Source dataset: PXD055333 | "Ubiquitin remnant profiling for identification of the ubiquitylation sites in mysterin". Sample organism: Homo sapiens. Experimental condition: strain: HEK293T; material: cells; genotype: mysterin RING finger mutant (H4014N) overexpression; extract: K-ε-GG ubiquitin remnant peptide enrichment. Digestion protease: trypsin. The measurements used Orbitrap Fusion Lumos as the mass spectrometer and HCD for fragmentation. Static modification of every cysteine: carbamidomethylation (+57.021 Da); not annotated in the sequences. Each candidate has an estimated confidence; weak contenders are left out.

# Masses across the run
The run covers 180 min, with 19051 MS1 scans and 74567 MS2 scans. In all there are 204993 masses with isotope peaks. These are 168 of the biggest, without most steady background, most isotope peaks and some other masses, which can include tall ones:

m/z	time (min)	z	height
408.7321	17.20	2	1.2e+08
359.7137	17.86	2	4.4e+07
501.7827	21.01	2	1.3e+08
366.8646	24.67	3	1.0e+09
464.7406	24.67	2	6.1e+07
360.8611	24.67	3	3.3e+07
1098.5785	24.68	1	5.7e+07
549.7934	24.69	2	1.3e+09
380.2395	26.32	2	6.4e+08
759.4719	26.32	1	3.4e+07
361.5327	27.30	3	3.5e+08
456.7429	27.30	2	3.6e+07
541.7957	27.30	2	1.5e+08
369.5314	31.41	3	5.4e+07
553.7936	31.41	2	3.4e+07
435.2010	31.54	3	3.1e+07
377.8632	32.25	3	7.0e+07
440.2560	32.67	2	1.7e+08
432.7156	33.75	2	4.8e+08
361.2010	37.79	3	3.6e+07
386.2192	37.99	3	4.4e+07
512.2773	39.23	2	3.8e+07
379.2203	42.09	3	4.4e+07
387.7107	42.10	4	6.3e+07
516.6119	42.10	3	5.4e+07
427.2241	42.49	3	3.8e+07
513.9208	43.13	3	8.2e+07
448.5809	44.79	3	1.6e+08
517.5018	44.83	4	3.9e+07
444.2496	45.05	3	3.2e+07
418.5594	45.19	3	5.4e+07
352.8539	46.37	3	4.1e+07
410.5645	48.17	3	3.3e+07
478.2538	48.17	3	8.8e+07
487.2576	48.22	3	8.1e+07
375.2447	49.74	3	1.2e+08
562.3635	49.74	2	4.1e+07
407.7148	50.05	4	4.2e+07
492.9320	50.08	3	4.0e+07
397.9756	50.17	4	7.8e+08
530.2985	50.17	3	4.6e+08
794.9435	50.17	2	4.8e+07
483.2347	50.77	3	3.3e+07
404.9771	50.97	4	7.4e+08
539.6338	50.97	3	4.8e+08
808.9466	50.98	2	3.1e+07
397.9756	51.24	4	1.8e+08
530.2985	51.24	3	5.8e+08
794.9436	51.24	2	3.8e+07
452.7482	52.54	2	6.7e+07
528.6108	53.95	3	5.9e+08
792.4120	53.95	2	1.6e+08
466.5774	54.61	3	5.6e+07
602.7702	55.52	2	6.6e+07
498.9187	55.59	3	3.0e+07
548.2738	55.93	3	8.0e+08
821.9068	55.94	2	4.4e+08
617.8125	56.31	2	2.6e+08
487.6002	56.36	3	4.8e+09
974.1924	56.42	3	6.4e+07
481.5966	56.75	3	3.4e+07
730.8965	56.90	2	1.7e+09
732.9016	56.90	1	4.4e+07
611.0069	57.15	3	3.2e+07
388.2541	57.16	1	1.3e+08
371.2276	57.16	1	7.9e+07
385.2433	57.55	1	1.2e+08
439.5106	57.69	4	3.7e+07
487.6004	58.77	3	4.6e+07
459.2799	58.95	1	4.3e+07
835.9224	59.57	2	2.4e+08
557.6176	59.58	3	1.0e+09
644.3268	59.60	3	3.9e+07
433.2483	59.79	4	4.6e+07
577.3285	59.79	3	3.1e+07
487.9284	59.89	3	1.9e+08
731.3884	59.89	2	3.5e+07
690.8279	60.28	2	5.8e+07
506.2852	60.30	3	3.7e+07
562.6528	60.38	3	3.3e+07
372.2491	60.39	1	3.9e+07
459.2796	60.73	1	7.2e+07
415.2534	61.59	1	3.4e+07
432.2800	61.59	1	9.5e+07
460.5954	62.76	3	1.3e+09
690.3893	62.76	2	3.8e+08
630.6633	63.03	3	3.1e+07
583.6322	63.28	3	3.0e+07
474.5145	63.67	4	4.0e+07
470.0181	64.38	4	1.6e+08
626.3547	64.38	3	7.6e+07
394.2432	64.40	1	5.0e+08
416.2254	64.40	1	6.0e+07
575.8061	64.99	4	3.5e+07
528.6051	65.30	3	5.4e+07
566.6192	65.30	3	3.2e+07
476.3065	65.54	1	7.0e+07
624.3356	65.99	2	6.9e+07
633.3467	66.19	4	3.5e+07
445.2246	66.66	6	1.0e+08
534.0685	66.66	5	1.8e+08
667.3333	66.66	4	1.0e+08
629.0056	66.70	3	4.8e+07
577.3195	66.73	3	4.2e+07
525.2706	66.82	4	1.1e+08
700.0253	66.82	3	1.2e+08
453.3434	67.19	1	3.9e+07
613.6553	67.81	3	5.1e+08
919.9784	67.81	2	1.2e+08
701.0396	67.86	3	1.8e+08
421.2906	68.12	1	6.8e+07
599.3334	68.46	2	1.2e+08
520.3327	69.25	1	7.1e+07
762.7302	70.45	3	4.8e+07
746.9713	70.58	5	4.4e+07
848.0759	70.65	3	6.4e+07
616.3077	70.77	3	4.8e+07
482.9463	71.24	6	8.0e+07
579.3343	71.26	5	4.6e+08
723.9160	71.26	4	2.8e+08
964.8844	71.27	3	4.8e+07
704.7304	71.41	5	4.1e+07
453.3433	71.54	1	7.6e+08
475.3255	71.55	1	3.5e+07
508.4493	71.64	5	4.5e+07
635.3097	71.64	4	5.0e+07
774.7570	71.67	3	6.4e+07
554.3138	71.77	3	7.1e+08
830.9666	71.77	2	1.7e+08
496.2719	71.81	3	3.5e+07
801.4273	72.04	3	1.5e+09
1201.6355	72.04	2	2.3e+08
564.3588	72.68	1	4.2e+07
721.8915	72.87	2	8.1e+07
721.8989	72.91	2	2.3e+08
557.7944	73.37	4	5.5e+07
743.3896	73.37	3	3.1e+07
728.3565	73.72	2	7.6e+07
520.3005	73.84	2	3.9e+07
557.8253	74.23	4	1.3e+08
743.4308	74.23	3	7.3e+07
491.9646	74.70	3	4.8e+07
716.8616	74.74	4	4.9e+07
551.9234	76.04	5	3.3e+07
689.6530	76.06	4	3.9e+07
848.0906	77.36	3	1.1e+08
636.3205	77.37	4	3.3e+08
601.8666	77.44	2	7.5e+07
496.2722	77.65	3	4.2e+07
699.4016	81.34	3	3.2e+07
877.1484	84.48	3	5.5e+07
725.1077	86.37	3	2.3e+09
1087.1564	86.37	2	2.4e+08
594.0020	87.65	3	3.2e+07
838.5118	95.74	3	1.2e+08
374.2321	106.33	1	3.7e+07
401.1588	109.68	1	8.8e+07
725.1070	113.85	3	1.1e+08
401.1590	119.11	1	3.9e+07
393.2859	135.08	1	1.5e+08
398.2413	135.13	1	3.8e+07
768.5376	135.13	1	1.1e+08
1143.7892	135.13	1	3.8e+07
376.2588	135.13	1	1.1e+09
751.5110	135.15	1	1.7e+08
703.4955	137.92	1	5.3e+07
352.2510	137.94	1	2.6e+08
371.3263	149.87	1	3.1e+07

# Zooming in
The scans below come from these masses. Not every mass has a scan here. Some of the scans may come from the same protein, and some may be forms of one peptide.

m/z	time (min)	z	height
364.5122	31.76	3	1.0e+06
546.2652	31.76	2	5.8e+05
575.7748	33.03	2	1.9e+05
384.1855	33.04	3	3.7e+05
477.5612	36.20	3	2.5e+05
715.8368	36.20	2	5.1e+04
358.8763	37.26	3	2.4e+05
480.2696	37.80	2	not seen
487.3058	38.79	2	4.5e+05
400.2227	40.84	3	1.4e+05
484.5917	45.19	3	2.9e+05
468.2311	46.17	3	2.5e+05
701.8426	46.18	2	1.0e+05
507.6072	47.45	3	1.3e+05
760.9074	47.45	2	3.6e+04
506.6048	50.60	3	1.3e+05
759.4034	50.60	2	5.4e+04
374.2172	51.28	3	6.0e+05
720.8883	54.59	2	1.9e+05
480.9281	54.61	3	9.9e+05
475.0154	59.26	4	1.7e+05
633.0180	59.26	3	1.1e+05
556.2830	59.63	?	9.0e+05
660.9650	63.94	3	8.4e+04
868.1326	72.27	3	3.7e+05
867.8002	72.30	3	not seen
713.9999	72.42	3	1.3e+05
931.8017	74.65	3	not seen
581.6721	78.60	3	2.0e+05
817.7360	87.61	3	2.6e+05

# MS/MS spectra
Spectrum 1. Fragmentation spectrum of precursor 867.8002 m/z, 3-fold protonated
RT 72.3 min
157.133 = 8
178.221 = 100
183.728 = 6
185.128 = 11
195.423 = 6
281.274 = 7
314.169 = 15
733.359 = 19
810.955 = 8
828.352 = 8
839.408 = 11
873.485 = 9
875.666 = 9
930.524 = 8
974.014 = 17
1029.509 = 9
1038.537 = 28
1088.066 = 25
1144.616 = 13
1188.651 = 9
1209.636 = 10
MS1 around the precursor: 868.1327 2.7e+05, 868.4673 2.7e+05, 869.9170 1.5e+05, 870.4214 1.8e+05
Leading candidate: AIEIVESDVK(gg)SQTILKPLSECK, moderate / AIEIVESDVKSQTILK(gg)PLSECK, very low
Positional isomers that this scan does not fully resolve.
From: Cell division control protein 6 homolog (CDC6, Q99741)
Peak labels (first sequence):
157.133 = 8 (a2)
178.221 = 100 (?)
183.728 = 6 (?)
185.128 = 11 (b2)
195.423 = 6 (?)
281.274 = 7 (?)
314.169 = 15 (b3)
733.359 = 19 (y6)
810.955 = 8 (?)
828.352 = 8 (?)
839.408 = 11 (b8-H2O)
873.485 = 9 (?)
875.666 = 9 (?)
930.524 = 8 (?)
974.014 = 17 (y16++)
1029.509 = 9 (?)
1038.537 = 28 (y17++)
1088.066 = 25 (y18++)
1144.616 = 13 (y19++)
1188.651 = 9 (y10)
1209.636 = 10 (?)

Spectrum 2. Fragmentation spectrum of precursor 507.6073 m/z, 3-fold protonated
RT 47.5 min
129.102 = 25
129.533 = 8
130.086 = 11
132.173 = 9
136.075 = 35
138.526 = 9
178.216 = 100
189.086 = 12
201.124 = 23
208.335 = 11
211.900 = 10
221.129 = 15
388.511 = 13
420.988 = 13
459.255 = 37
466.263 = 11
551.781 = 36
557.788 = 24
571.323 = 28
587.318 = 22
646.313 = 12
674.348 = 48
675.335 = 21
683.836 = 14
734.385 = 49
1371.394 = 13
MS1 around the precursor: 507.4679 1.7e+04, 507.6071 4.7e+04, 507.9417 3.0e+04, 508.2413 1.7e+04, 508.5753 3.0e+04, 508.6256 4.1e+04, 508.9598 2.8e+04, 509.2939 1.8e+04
Leading candidate: K(gg)AGSLYLSGAPGTGK, high
From: Cell division control protein 6 homolog (CDC6, Q99741)
Peak labels:
129.102 = 25 (y1-H2O)
129.533 = 8 (?)
130.086 = 11 (y1-NH3)
132.173 = 9 (?)
136.075 = 35 (immonium Y)
138.526 = 9 (?)
178.216 = 100 (?)
189.086 = 12 (?)
201.124 = 23 (int. SL)
208.335 = 11 (?)
211.900 = 10 (?)
221.129 = 15 (y5-H2O++)
388.511 = 13 (?)
420.988 = 13 (?)
459.255 = 37 (y5)
466.263 = 11 (?)
551.781 = 36 (?)
557.788 = 24 (?)
571.323 = 28 (b5)
587.318 = 22 (y7)
646.313 = 12 (?)
674.348 = 48 (y8)
675.335 = 21 (?)
683.836 = 14 (?)
734.385 = 49 (b6)
1371.394 = 13 (?)

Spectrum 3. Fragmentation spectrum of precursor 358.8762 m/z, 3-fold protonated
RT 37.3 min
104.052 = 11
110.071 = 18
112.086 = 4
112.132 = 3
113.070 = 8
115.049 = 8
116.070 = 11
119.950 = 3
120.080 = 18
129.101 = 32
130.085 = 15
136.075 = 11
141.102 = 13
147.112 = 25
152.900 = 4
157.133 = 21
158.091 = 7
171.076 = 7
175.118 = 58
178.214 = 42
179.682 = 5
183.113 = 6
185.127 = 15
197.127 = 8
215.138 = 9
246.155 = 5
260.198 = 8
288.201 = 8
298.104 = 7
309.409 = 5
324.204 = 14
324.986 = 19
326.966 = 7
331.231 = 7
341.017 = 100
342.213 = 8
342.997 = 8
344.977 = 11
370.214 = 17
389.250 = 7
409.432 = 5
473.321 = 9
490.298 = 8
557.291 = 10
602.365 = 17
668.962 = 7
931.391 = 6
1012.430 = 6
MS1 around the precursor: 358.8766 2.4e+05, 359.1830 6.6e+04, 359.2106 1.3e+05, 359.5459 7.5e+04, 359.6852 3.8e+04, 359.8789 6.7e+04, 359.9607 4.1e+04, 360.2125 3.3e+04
Leading candidate: unassigned

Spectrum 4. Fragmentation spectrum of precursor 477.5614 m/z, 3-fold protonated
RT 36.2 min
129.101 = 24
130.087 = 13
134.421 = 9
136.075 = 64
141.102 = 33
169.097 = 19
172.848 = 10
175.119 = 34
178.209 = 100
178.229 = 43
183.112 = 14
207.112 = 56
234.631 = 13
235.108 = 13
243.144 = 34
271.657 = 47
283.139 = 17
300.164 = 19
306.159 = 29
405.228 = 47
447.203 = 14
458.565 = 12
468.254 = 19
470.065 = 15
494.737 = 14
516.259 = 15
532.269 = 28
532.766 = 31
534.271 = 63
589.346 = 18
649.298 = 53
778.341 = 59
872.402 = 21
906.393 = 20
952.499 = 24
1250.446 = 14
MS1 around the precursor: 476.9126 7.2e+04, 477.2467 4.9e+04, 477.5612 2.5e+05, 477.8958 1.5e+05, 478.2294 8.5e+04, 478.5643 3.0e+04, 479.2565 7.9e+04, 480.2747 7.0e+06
Leading candidate: PANK(gg)QEDEVMR, very high
From: Actin-related protein 2/3 complex subunit 3 (ARPC3, O15145)
Peak labels:
129.101 = 24 (?)
130.087 = 13 (?)
134.421 = 9 (?)
136.075 = 64 (?)
141.102 = 33 (a2)
169.097 = 19 (b2)
172.848 = 10 (?)
175.119 = 34 (y1)
178.209 = 100 (?)
178.229 = 43 (?)
183.112 = 14 (?)
207.112 = 56 (?)
234.631 = 13 (?)
235.108 = 13 (?)
243.144 = 34 (?)
271.657 = 47 (?)
283.139 = 17 (b3)
300.164 = 19 (?)
306.159 = 29 (y2)
405.228 = 47 (y3)
447.203 = 14 (?)
458.565 = 12 (?)
468.254 = 19 (?)
470.065 = 15 (?)
494.737 = 14 (?)
516.259 = 15 (y4-H2O)
532.269 = 28 (?)
532.766 = 31 (?)
534.271 = 63 (y4)
589.346 = 18 (?)
649.298 = 53 (y5)
778.341 = 59 (y6)
872.402 = 21 (?)
906.393 = 20 (y7)
952.499 = 24 (?)
1250.446 = 14 (?)

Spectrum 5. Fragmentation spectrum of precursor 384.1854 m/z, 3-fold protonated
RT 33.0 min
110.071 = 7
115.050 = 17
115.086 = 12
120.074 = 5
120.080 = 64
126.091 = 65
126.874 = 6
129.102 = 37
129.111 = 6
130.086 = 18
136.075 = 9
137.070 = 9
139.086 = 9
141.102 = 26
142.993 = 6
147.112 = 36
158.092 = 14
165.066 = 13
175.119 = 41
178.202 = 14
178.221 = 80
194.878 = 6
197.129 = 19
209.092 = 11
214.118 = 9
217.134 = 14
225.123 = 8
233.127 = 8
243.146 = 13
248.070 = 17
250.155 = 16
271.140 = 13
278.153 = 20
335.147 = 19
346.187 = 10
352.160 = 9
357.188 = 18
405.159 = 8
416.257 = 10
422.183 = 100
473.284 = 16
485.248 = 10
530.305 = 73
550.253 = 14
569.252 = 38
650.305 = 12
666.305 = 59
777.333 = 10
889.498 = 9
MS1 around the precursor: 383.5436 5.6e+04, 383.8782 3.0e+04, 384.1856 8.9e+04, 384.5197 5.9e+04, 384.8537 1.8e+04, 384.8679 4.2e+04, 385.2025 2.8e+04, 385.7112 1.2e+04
Leading candidate: NK(gg)QPFSCR, very high
From: Very long chain fatty acid elongase 5 (ELOVL5, Q9NYP7)
Peak labels:
110.071 = 7 (?)
115.050 = 17 (?)
115.086 = 12 (?)
120.074 = 5 (?)
120.080 = 64 (immonium F)
126.091 = 65 (?)
126.874 = 6 (?)
129.102 = 37 (?)
129.111 = 6 (?)
130.086 = 18 (?)
136.075 = 9 (?)
137.070 = 9 (?)
139.086 = 9 (?)
141.102 = 26 (?)
142.993 = 6 (?)
147.112 = 36 (?)
158.092 = 14 (y1-NH3)
165.066 = 13 (?)
175.119 = 41 (y1)
178.202 = 14 (?)
178.221 = 80 (?)
194.878 = 6 (?)
197.129 = 19 (?)
209.092 = 11 (?)
214.118 = 9 (?)
217.134 = 14 (?)
225.123 = 8 (?)
233.127 = 8 (?)
243.146 = 13 (?)
248.070 = 17 (?)
250.155 = 16 (?)
271.140 = 13 (?)
278.153 = 20 (?)
335.147 = 19 (y2)
346.187 = 10 (?)
352.160 = 9 (?)
357.188 = 18 (b2)
405.159 = 8 (y3-NH3)
416.257 = 10 (?)
422.183 = 100 (y3)
473.284 = 16 (?)
485.248 = 10 (b3)
530.305 = 73 (?)
550.253 = 14 (?)
569.252 = 38 (y4)
650.305 = 12 (?)
666.305 = 59 (y5)
777.333 = 10 (y6-NH3)
889.498 = 9 (?)

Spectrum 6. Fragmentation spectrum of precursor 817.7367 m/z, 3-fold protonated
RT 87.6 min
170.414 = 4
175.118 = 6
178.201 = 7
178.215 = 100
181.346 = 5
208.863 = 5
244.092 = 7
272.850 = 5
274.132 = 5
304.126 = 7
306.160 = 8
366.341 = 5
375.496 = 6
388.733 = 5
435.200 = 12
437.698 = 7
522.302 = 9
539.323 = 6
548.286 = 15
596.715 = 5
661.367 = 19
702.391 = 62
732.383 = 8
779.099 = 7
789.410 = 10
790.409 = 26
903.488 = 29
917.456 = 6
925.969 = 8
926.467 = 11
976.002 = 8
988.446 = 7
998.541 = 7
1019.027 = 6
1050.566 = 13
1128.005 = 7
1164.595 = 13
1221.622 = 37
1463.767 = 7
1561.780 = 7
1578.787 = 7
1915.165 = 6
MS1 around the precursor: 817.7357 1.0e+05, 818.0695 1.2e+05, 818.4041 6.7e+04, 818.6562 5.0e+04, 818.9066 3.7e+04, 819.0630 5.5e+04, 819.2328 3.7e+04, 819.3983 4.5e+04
Leading candidate: GNDQSVSSVNK(gg)GNFLELLEMR, very high
From: Zinc finger MYM-type protein 1 (ZMYM1, Q5SVZ6)
Peak labels:
170.414 = 4 (?)
175.118 = 6 (y1)
178.201 = 7 (?)
178.215 = 100 (?)
181.346 = 5 (?)
208.863 = 5 (?)
244.092 = 7 (int. DQ)
272.850 = 5 (?)
274.132 = 5 (?)
304.126 = 7 (?)
306.160 = 8 (y2)
366.341 = 5 (?)
375.496 = 6 (?)
388.733 = 5 (?)
435.200 = 12 (y3)
437.698 = 7 (?)
522.302 = 9 (?)
539.323 = 6 (?)
548.286 = 15 (y4)
596.715 = 5 (?)
661.367 = 19 (y5)
702.391 = 62 (?)
732.383 = 8 (y11++)
779.099 = 7 (?)
789.410 = 10 (y12++)
790.409 = 26 (y6)
903.488 = 29 (y7)
917.456 = 6 (y15-NH3++)
925.969 = 8 (y15++)
926.467 = 11 (y15++ 13C)
976.002 = 8 (?)
988.446 = 7 (b10)
998.541 = 7 (?)
1019.027 = 6 (y17++)
1050.566 = 13 (y8)
1128.005 = 7 (?)
1164.595 = 13 (y9)
1221.622 = 37 (y10)
1463.767 = 7 (y11)
1561.780 = 7 (?)
1578.787 = 7 (?)
1915.165 = 6 (?)

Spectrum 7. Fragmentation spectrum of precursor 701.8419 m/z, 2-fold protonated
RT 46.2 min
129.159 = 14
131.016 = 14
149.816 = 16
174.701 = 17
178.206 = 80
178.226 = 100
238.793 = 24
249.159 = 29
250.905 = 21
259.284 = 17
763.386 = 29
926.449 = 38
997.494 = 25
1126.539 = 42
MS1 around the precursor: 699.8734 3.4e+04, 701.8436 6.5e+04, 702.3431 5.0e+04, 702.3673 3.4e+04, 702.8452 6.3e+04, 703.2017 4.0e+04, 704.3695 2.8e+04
Leading candidate: LYEAYSK(gg)VCR, high
From: Cell division control protein 6 homolog (CDC6, Q99741)
Peak labels:
129.159 = 14 (?)
131.016 = 14 (?)
149.816 = 16 (?)
174.701 = 17 (?)
178.206 = 80 (?)
178.226 = 100 (?)
238.793 = 24 (?)
249.159 = 29 (a2)
250.905 = 21 (?)
259.284 = 17 (?)
763.386 = 29 (y5)
926.449 = 38 (y6)
997.494 = 25 (y7)
1126.539 = 42 (y8)

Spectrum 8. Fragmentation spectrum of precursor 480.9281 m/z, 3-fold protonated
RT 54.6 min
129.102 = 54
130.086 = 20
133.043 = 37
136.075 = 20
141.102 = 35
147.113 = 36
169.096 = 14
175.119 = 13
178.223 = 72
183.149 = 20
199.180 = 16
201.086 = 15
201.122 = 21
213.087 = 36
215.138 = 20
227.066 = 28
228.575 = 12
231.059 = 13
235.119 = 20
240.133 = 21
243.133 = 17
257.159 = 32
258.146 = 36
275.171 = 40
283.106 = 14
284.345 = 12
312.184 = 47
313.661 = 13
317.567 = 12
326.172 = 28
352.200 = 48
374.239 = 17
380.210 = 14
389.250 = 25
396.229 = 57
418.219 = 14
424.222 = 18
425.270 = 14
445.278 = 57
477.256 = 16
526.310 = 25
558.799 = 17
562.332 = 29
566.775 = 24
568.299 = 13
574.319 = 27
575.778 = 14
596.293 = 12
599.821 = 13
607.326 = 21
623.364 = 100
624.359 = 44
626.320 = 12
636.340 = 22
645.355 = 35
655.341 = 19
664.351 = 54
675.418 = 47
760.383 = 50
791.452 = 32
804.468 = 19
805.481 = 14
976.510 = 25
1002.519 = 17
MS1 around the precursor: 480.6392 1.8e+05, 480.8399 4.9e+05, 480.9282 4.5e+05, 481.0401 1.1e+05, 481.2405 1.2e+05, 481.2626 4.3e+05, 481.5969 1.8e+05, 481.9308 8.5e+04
Leading candidate: LPDLK(gg)DAEAVQK, very high
From: Mitochondrial import receptor subunit TOM20 homolog (TOMM20, Q15388)
Peak labels:
129.102 = 54 (y1-H2O)
130.086 = 20 (y1-NH3)
133.043 = 37 (?)
136.075 = 20 (?)
141.102 = 35 (?)
147.113 = 36 (y1)
169.096 = 14 (?)
175.119 = 13 (?)
178.223 = 72 (?)
183.149 = 20 (a2)
199.180 = 16 (?)
201.086 = 15 (?)
201.122 = 21 (?)
213.087 = 36 (?)
215.138 = 20 (?)
227.066 = 28 (?)
228.575 = 12 (?)
231.059 = 13 (?)
235.119 = 20 (?)
240.133 = 21 (?)
243.133 = 17 (?)
257.159 = 32 (y2-H2O)
258.146 = 36 (y2-NH3)
275.171 = 40 (y2)
283.106 = 14 (?)
284.345 = 12 (?)
312.184 = 47 (?)
313.661 = 13 (?)
317.567 = 12 (?)
326.172 = 28 (b3)
352.200 = 48 (?)
374.239 = 17 (y3)
380.210 = 14 (?)
389.250 = 25 (?)
396.229 = 57 (?)
418.219 = 14 (?)
424.222 = 18 (?)
425.270 = 14 (?)
445.278 = 57 (y4)
477.256 = 16 (?)
526.310 = 25 (?)
558.799 = 17 (?)
562.332 = 29 (?)
566.775 = 24 (?)
568.299 = 13 (?)
574.319 = 27 (y5)
575.778 = 14 (?)
596.293 = 12 (?)
599.821 = 13 (?)
607.326 = 21 (?)
623.364 = 100 (?)
624.359 = 44 (?)
626.320 = 12 (?)
636.340 = 22 (?)
645.355 = 35 (y6)
655.341 = 19 (y11-H2O++)
664.351 = 54 (y11++)
675.418 = 47 (?)
760.383 = 50 (y7)
791.452 = 32 (?)
804.468 = 19 (?)
805.481 = 14 (?)
976.510 = 25 (?)
1002.519 = 17 (y8)

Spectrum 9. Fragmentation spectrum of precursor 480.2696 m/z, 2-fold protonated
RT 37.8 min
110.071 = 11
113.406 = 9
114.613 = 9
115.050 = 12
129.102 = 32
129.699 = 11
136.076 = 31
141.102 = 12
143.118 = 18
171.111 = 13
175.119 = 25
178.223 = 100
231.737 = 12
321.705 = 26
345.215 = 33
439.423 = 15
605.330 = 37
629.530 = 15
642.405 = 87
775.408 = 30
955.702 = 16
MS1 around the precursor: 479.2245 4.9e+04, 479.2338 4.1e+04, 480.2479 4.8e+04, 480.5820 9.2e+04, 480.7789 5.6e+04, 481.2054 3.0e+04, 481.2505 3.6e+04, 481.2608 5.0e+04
Leading candidate: unidentified

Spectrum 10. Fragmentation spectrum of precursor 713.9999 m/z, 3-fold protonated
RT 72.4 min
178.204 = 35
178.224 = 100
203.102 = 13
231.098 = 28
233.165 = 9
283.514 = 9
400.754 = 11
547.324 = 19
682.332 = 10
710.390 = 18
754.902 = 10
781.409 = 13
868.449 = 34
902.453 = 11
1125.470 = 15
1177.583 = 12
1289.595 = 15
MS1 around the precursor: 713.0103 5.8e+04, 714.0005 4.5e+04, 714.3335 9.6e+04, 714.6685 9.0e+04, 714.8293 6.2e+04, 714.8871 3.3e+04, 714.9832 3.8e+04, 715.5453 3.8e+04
Leading candidate: TELFCSINCFSAYSK(gg)AK, high
From: Zinc finger MYM-type protein 1 (ZMYM1, Q5SVZ6)
Peak labels:
178.204 = 35 (?)
178.224 = 100 (?)
203.102 = 13 (a2)
231.098 = 28 (b2)
233.165 = 9 (?)
283.514 = 9 (?)
400.754 = 11 (?)
547.324 = 19 (y4)
682.332 = 10 (?)
710.390 = 18 (y5)
754.902 = 10 (?)
781.409 = 13 (y6)
868.449 = 34 (y7)
902.453 = 11 (?)
1125.470 = 15 (b9)
1177.583 = 12 (?)
1289.595 = 15 (y10)

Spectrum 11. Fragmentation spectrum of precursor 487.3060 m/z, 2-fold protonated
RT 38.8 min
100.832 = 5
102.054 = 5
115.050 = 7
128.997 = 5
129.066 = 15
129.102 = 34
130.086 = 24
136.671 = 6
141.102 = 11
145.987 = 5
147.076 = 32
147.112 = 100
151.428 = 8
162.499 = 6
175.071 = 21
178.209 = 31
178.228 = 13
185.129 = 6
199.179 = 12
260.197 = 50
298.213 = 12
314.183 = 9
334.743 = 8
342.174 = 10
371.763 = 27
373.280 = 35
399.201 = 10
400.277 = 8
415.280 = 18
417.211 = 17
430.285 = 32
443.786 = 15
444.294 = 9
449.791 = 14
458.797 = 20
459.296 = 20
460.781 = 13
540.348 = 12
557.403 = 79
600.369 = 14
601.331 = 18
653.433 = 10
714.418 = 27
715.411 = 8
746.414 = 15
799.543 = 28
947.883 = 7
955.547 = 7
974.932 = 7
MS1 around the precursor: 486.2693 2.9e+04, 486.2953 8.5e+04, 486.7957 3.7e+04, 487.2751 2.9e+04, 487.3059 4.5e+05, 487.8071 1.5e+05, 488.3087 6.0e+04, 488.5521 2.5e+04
Leading candidate: SSK(gg)AILIK, very high
From: Zinc finger MYM-type protein 1 (ZMYM1, Q5SVZ6)
Peak labels:
100.832 = 5 (?)
102.054 = 5 (?)
115.050 = 7 (?)
128.997 = 5 (?)
129.066 = 15 (?)
129.102 = 34 (y1-H2O)
130.086 = 24 (y1-NH3)
136.671 = 6 (?)
141.102 = 11 (?)
145.987 = 5 (?)
147.076 = 32 (a2)
147.112 = 100 (y1)
151.428 = 8 (?)
162.499 = 6 (?)
175.071 = 21 (b2)
178.209 = 31 (?)
178.228 = 13 (?)
185.129 = 6 (int. AI)
199.179 = 12 (?)
260.197 = 50 (y2)
298.213 = 12 (int. AIL)
314.183 = 9 (int. K(gg)A)
334.743 = 8 (?)
342.174 = 10 (?)
371.763 = 27 (?)
373.280 = 35 (y3)
399.201 = 10 (b3-H2O)
400.277 = 8 (y6++)
415.280 = 18 (?)
417.211 = 17 (b3)
430.285 = 32 (?)
443.786 = 15 (y7++)
444.294 = 9 (?)
449.791 = 14 (?)
458.797 = 20 (?)
459.296 = 20 (?)
460.781 = 13 (?)
540.348 = 12 (int. K(gg)AIL)
557.403 = 79 (y5)
600.369 = 14 (?)
601.331 = 18 (b5)
653.433 = 10 (?)
714.418 = 27 (b6)
715.411 = 8 (?)
746.414 = 15 (?)
799.543 = 28 (y6)
947.883 = 7 (?)
955.547 = 7 (?)
974.932 = 7 (?)

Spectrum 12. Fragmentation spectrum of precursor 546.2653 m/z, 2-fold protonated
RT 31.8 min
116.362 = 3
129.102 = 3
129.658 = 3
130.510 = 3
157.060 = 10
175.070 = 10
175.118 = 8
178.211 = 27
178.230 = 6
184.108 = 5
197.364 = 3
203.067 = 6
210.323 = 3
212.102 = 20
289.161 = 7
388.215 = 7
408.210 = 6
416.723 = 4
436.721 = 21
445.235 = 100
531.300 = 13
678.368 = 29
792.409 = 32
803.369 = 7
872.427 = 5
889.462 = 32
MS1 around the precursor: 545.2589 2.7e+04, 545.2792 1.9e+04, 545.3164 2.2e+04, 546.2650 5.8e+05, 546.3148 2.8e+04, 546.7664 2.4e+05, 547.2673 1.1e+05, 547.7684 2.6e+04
Leading candidate: SDPNFK(gg)NR, very high
From: Mitochondrial import receptor subunit TOM20 homolog (TOMM20, Q15388)
Peak labels:
116.362 = 3 (?)
129.102 = 3 (?)
129.658 = 3 (?)
130.510 = 3 (?)
157.060 = 10 (?)
175.070 = 10 (a2)
175.118 = 8 (y1)
178.211 = 27 (?)
178.230 = 6 (?)
184.108 = 5 (int. PN-CO)
197.364 = 3 (?)
203.067 = 6 (b2)
210.323 = 3 (?)
212.102 = 20 (int. PN)
289.161 = 7 (y2)
388.215 = 7 (?)
408.210 = 6 (?)
416.723 = 4 (?)
436.721 = 21 (y6-NH3++)
445.235 = 100 (y6++)
531.300 = 13 (y3)
678.368 = 29 (y4)
792.409 = 32 (y5)
803.369 = 7 (b6)
872.427 = 5 (y6-NH3)
889.462 = 32 (y6)

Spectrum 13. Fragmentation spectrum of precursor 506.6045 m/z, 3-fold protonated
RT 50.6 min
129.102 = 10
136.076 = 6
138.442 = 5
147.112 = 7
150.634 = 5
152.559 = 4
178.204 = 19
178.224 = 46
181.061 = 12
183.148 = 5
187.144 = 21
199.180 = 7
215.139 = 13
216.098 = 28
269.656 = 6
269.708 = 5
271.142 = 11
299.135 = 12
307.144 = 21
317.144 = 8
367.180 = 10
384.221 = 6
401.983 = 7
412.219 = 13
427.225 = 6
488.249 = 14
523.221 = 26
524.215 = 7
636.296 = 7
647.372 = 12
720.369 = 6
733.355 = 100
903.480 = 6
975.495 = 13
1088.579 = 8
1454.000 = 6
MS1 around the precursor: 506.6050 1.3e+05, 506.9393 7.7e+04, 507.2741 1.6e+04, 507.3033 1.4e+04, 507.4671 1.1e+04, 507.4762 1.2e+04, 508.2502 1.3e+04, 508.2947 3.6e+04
Leading candidate: SQTILK(gg)PLSECK, very high
From: Cell division control protein 6 homolog (CDC6, Q99741)
Peak labels:
129.102 = 10 (y1-H2O)
136.076 = 6 (?)
138.442 = 5 (?)
147.112 = 7 (y1)
150.634 = 5 (?)
152.559 = 4 (?)
178.204 = 19 (?)
178.224 = 46 (?)
181.061 = 12 (?)
183.148 = 5 (?)
187.144 = 21 (int. TI-CO)
199.180 = 7 (?)
215.139 = 13 (int. TI)
216.098 = 28 (b2)
269.656 = 6 (?)
269.708 = 5 (?)
271.142 = 11 (?)
299.135 = 12 (b3-H2O)
307.144 = 21 (y2)
317.144 = 8 (b3)
367.180 = 10 (y6++)
384.221 = 6 (b6-H2O++)
401.983 = 7 (?)
412.219 = 13 (b4-H2O)
427.225 = 6 (?)
488.249 = 14 (y7++)
523.221 = 26 (y4)
524.215 = 7 (?)
636.296 = 7 (y5)
647.372 = 12 (?)
720.369 = 6 (?)
733.355 = 100 (y6)
903.480 = 6 (?)
975.495 = 13 (y7)
1088.579 = 8 (y8)
1454.000 = 6 (?)

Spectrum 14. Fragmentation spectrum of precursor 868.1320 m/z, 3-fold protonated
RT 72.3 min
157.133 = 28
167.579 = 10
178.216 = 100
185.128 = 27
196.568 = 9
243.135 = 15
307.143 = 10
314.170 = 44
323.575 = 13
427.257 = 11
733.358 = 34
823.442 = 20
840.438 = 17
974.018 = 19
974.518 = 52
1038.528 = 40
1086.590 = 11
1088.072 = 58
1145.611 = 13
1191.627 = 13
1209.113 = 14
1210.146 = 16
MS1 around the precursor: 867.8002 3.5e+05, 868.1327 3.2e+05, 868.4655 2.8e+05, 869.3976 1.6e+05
Leading candidate: AIEIVESDVK(gg)SQTILKPLSECK at M+1, high
From: Cell division control protein 6 homolog (CDC6, Q99741)
Peak labels:
157.133 = 28 (a2)
167.579 = 10 (?)
178.216 = 100 (?)
185.128 = 27 (b2)
196.568 = 9 (?)
243.135 = 15 (int. IE)
307.143 = 10 (y2)
314.170 = 44 (b3)
323.575 = 13 (?)
427.257 = 11 (b4)
733.358 = 34 (y6)
823.442 = 20 (y13++)
840.438 = 17 (?)
974.018 = 19 (y16++)
974.518 = 52 (y8)
1038.528 = 40 (y17++)
1086.590 = 11 (?)
1088.072 = 58 (y18++)
1145.611 = 13 (?)
1191.627 = 13 (?)
1209.113 = 14 (y20++)
1210.146 = 16 (?)

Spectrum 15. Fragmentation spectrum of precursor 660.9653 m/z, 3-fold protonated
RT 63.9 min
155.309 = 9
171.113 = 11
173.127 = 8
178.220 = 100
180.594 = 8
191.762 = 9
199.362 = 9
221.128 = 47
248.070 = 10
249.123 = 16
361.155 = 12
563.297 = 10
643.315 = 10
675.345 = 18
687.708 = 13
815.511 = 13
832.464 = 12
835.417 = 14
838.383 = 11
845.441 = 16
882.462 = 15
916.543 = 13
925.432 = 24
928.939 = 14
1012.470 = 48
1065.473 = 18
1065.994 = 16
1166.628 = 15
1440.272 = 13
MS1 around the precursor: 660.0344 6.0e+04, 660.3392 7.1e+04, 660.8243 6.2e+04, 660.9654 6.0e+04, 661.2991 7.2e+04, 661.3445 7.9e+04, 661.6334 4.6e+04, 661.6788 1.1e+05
Leading candidate: TFCSLSCLSSYEEK(gg)R, high
From: Zinc finger MYM-type protein 1 (ZMYM1, Q5SVZ6)
Peak labels:
155.309 = 9 (?)
171.113 = 11 (?)
173.127 = 8 (?)
178.220 = 100 (?)
180.594 = 8 (?)
191.762 = 9 (?)
199.362 = 9 (?)
221.128 = 47 (a2)
248.070 = 10 (?)
249.123 = 16 (b2)
361.155 = 12 (int. CSL)
563.297 = 10 (?)
643.315 = 10 (?)
675.345 = 18 (y4)
687.708 = 13 (?)
815.511 = 13 (?)
832.464 = 12 (?)
835.417 = 14 (?)
838.383 = 11 (?)
845.441 = 16 (?)
882.462 = 15 (?)
916.543 = 13 (?)
925.432 = 24 (y6)
928.939 = 14 (?)
1012.470 = 48 (y7)
1065.473 = 18 (?)
1065.994 = 16 (?)
1166.628 = 15 (?)
1440.272 = 13 (?)

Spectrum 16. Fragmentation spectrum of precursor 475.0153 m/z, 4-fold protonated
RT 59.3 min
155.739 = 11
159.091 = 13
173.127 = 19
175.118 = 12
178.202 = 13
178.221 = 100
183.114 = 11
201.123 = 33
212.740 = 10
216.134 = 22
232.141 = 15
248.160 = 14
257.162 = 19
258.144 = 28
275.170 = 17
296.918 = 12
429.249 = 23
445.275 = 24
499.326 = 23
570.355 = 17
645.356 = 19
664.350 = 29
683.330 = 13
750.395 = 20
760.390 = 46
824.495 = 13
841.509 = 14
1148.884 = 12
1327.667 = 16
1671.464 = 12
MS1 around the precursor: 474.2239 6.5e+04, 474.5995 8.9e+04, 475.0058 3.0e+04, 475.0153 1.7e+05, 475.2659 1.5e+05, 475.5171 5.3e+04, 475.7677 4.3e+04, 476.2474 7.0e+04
Against scan 8, this peptide measures about 456.27 Da heavier. The peaks in common include scan 8's y2, y4, y6, y7 and y11++.
Leading candidate: AGLSKLPDLK(gg)DAEAVQK, high
From: Mitochondrial import receptor subunit TOM20 homolog (TOMM20, Q15388)
Peak labels:
155.739 = 11 (?)
159.091 = 13 (?)
173.127 = 19 (?)
175.118 = 12 (?)
178.202 = 13 (?)
178.221 = 100 (?)
183.114 = 11 (?)
201.123 = 33 (?)
212.740 = 10 (?)
216.134 = 22 (?)
232.141 = 15 (?)
248.160 = 14 (?)
257.162 = 19 (y2-H2O)
258.144 = 28 (y2-NH3)
275.170 = 17 (y2)
296.918 = 12 (?)
429.249 = 23 (?)
445.275 = 24 (y4)
499.326 = 23 (?)
570.355 = 17 (b6)
645.356 = 19 (y6)
664.350 = 29 (y11++)
683.330 = 13 (int. PDLK(gg)D)
750.395 = 20 (?)
760.390 = 46 (y7)
824.495 = 13 (?)
841.509 = 14 (?)
1148.884 = 12 (?)
1327.667 = 16 (y11)
1671.464 = 12 (?)

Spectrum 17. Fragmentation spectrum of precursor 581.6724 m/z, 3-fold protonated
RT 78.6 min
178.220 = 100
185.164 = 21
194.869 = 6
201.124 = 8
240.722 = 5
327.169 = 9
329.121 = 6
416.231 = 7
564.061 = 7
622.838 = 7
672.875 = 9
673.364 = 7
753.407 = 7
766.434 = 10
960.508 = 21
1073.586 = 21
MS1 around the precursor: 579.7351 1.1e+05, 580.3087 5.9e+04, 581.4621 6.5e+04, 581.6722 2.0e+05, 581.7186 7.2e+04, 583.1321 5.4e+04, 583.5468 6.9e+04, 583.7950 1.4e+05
Leading candidate: VLSVTGILSK(gg)ELQNK, low / VLSVTGILSKELQNK(gg), very low
Positional isomers that this scan does not fully resolve.
From: Zinc finger MYM-type protein 1 (ZMYM1, Q5SVZ6), if the peptide is right
Peak labels (first sequence):
178.220 = 100 (?)
185.164 = 21 (a2)
194.869 = 6 (?)
201.124 = 8 (?)
240.722 = 5 (?)
327.169 = 9 (?)
329.121 = 6 (?)
416.231 = 7 (?)
564.061 = 7 (?)
622.838 = 7 (?)
672.875 = 9 (y11++)
673.364 = 7 (?)
753.407 = 7 (?)
766.434 = 10 (?)
960.508 = 21 (y7)
1073.586 = 21 (y8)

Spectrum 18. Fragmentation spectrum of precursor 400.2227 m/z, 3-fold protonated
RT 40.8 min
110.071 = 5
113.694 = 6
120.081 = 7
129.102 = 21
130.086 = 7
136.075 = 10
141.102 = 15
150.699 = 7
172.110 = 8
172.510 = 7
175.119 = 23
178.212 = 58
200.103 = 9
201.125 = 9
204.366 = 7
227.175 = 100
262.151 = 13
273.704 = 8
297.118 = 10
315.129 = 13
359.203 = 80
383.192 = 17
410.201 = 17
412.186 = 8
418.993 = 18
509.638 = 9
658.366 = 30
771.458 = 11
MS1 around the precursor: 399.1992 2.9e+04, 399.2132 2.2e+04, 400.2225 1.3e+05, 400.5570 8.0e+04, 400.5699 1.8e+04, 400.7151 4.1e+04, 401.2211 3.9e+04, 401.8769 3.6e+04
Leading candidate: QADIIGK(gg)PSR, very high
From: Glycerol-3-phosphate phosphatase (PGP, A6NDG6)
Peak labels:
110.071 = 5 (?)
113.694 = 6 (?)
120.081 = 7 (?)
129.102 = 21 (?)
130.086 = 7 (?)
136.075 = 10 (?)
141.102 = 15 (?)
150.699 = 7 (?)
172.110 = 8 (a2)
172.510 = 7 (?)
175.119 = 23 (y1)
178.212 = 58 (?)
200.103 = 9 (b2)
201.125 = 9 (?)
204.366 = 7 (?)
227.175 = 100 (?)
262.151 = 13 (y2)
273.704 = 8 (?)
297.118 = 10 (b3-H2O)
315.129 = 13 (b3)
359.203 = 80 (y3)
383.192 = 17 (?)
410.201 = 17 (b4-H2O)
412.186 = 8 (?)
418.993 = 18 (?)
509.638 = 9 (?)
658.366 = 30 (y5)
771.458 = 11 (?)

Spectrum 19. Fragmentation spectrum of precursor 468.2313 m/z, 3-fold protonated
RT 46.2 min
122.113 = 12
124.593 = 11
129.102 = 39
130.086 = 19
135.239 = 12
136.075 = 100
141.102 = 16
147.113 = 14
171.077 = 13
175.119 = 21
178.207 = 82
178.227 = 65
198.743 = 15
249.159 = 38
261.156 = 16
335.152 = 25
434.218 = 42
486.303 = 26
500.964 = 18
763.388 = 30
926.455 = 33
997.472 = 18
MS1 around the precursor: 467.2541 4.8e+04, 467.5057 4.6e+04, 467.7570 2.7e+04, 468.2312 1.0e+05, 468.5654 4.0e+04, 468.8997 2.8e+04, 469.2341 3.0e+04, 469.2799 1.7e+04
Leading candidate: LYEAYSK(gg)VCR, very high
From: Cell division control protein 6 homolog (CDC6, Q99741)
Peak labels:
122.113 = 12 (?)
124.593 = 11 (?)
129.102 = 39 (?)
130.086 = 19 (?)
135.239 = 12 (?)
136.075 = 100 (immonium Y)
141.102 = 16 (?)
147.113 = 14 (?)
171.077 = 13 (?)
175.119 = 21 (y1)
178.207 = 82 (?)
178.227 = 65 (?)
198.743 = 15 (?)
249.159 = 38 (a2)
261.156 = 16 (?)
335.152 = 25 (y2)
434.218 = 42 (y3)
486.303 = 26 (?)
500.964 = 18 (?)
763.388 = 30 (y5)
926.455 = 33 (y6)
997.472 = 18 (?)

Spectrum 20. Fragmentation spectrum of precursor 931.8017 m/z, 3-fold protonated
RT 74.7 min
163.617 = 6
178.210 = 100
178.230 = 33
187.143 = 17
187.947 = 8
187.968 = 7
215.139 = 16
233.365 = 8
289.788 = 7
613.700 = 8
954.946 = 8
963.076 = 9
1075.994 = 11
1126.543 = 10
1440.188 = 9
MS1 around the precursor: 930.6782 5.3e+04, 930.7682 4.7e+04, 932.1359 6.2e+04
Leading candidate: TILTLTGVSTLGDVK(gg)NNQESDCVSK, low / TILTLTGVSTLGDVKNNQESDCVSK(gg), very low
Positional isomers that this scan does not fully resolve.
From: Glycerol-3-phosphate phosphatase (PGP, A6NDG6), if the peptide is right
Peak labels (first sequence):
163.617 = 6 (?)
178.210 = 100 (?)
178.230 = 33 (?)
187.143 = 17 (a2)
187.947 = 8 (?)
187.968 = 7 (?)
215.139 = 16 (b2)
233.365 = 8 (?)
289.788 = 7 (?)
613.700 = 8 (?)
954.946 = 8 (?)
963.076 = 9 (?)
1075.994 = 11 (y19++)
1126.543 = 10 (y20++)
1440.188 = 9 (?)

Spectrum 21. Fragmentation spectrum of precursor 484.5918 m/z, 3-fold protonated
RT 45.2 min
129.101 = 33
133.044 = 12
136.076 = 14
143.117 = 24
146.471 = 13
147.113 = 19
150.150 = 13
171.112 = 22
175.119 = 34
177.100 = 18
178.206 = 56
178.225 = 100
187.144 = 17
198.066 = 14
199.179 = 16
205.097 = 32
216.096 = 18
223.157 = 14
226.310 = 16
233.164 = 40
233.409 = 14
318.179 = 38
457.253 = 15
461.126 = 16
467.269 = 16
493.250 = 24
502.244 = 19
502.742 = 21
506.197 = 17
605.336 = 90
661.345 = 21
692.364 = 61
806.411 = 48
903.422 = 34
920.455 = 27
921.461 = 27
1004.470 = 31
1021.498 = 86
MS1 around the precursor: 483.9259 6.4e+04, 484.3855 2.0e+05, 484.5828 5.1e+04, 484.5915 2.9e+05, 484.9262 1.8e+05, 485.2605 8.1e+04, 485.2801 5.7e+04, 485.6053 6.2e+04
Leading candidate: LGFITNNSSK(gg)TR, very high
From: Glycerol-3-phosphate phosphatase (PGP, A6NDG6)
Peak labels:
129.101 = 33 (?)
133.044 = 12 (?)
136.076 = 14 (?)
143.117 = 24 (a2)
146.471 = 13 (?)
147.113 = 19 (?)
150.150 = 13 (?)
171.112 = 22 (b2)
175.119 = 34 (y1)
177.100 = 18 (int. GF-CO)
178.206 = 56 (?)
178.225 = 100 (?)
187.144 = 17 (?)
198.066 = 14 (?)
199.179 = 16 (?)
205.097 = 32 (int. GF)
216.096 = 18 (int. TN)
223.157 = 14 (?)
226.310 = 16 (?)
233.164 = 40 (?)
233.409 = 14 (?)
318.179 = 38 (b3)
457.253 = 15 (?)
461.126 = 16 (?)
467.269 = 16 (?)
493.250 = 24 (?)
502.244 = 19 (y8-H2O++)
502.742 = 21 (y8-NH3++)
506.197 = 17 (?)
605.336 = 90 (y4)
661.345 = 21 (?)
692.364 = 61 (y5)
806.411 = 48 (y6)
903.422 = 34 (y7-NH3)
920.455 = 27 (y7)
921.461 = 27 (y7 13C)
1004.470 = 31 (y8-NH3)
1021.498 = 86 (y8)

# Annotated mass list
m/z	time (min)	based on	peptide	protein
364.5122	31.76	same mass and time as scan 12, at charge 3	SDPNFK(gg)NR	TOMM20
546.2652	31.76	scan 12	SDPNFK(gg)NR	TOMM20
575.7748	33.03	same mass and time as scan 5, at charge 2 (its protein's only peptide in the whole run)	NK(gg)QPFSCR	ELOVL5 (rests on one peptide)
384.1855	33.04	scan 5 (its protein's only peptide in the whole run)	NK(gg)QPFSCR	ELOVL5 (rests on one peptide)
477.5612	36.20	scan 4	PANK(gg)QEDEVMR	ARPC3
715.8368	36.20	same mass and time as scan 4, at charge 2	PANK(gg)QEDEVMR	ARPC3
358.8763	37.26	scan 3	unknown	-
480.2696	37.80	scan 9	unknown	-
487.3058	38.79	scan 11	SSK(gg)AILIK	ZMYM1
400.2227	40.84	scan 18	QADIIGK(gg)PSR	PGP
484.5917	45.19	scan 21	LGFITNNSSK(gg)TR	PGP
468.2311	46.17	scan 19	LYEAYSK(gg)VCR	CDC6
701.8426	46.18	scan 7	LYEAYSK(gg)VCR	CDC6
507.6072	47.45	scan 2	K(gg)AGSLYLSGAPGTGK	CDC6
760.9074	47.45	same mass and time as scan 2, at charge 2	K(gg)AGSLYLSGAPGTGK	CDC6
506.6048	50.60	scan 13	SQTILK(gg)PLSECK	CDC6
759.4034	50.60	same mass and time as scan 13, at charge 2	SQTILK(gg)PLSECK	CDC6
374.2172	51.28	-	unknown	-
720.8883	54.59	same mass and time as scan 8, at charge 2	LPDLK(gg)DAEAVQK	TOMM20
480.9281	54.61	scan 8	LPDLK(gg)DAEAVQK	TOMM20
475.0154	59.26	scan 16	AGLSKLPDLK(gg)DAEAVQK	TOMM20
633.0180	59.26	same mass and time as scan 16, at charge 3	AGLSKLPDLK(gg)DAEAVQK	TOMM20
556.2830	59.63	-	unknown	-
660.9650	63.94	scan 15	TFCSLSCLSSYEEK(gg)R	ZMYM1
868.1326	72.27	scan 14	AIEIVESDVK(gg)SQTILKPLSECK at M+1	CDC6
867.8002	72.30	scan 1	AIEIVESDVK(gg)SQTILKPLSECK (site uncertain)	CDC6
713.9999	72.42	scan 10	TELFCSINCFSAYSK(gg)AK	ZMYM1
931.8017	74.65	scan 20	TILTLTGVSTLGDVK(gg)NNQESDCVSK (uncertain)	PGP, if the peptide is right
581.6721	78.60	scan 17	VLSVTGILSK(gg)ELQNK (uncertain)	ZMYM1, if the peptide is right
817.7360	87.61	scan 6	GNDQSVSSVNK(gg)GNFLELLEMR	ZMYM1

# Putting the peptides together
- Scans 1, 2, 7, 13, 14 and 19: 4 peptides of Cell division control protein 6 homolog (CDC6, Q99741). These scans cover residues 194-208, 397-418 and 485-494 of its 560 residues.
- Scans 6, 10, 11 and 15: 4 peptides of Zinc finger MYM-type protein 1 (ZMYM1, Q5SVZ6). These scans cover residues 161-175, 299-315, 573-593 and 669-676 of its 1142 residues. Scan 17 may belong here too.
- Scans 8, 12 and 16: 3 peptides of Mitochondrial import receptor subunit TOM20 homolog (TOMM20, Q15388). These scans cover residues 30-37 and 52-68 of its 145 residues.
- Scans 18 and 21: 2 peptides of Glycerol-3-phosphate phosphatase (PGP, A6NDG6). These scans cover residues 63-74 and 229-238 of its 321 residues. Scan 20 may belong here too.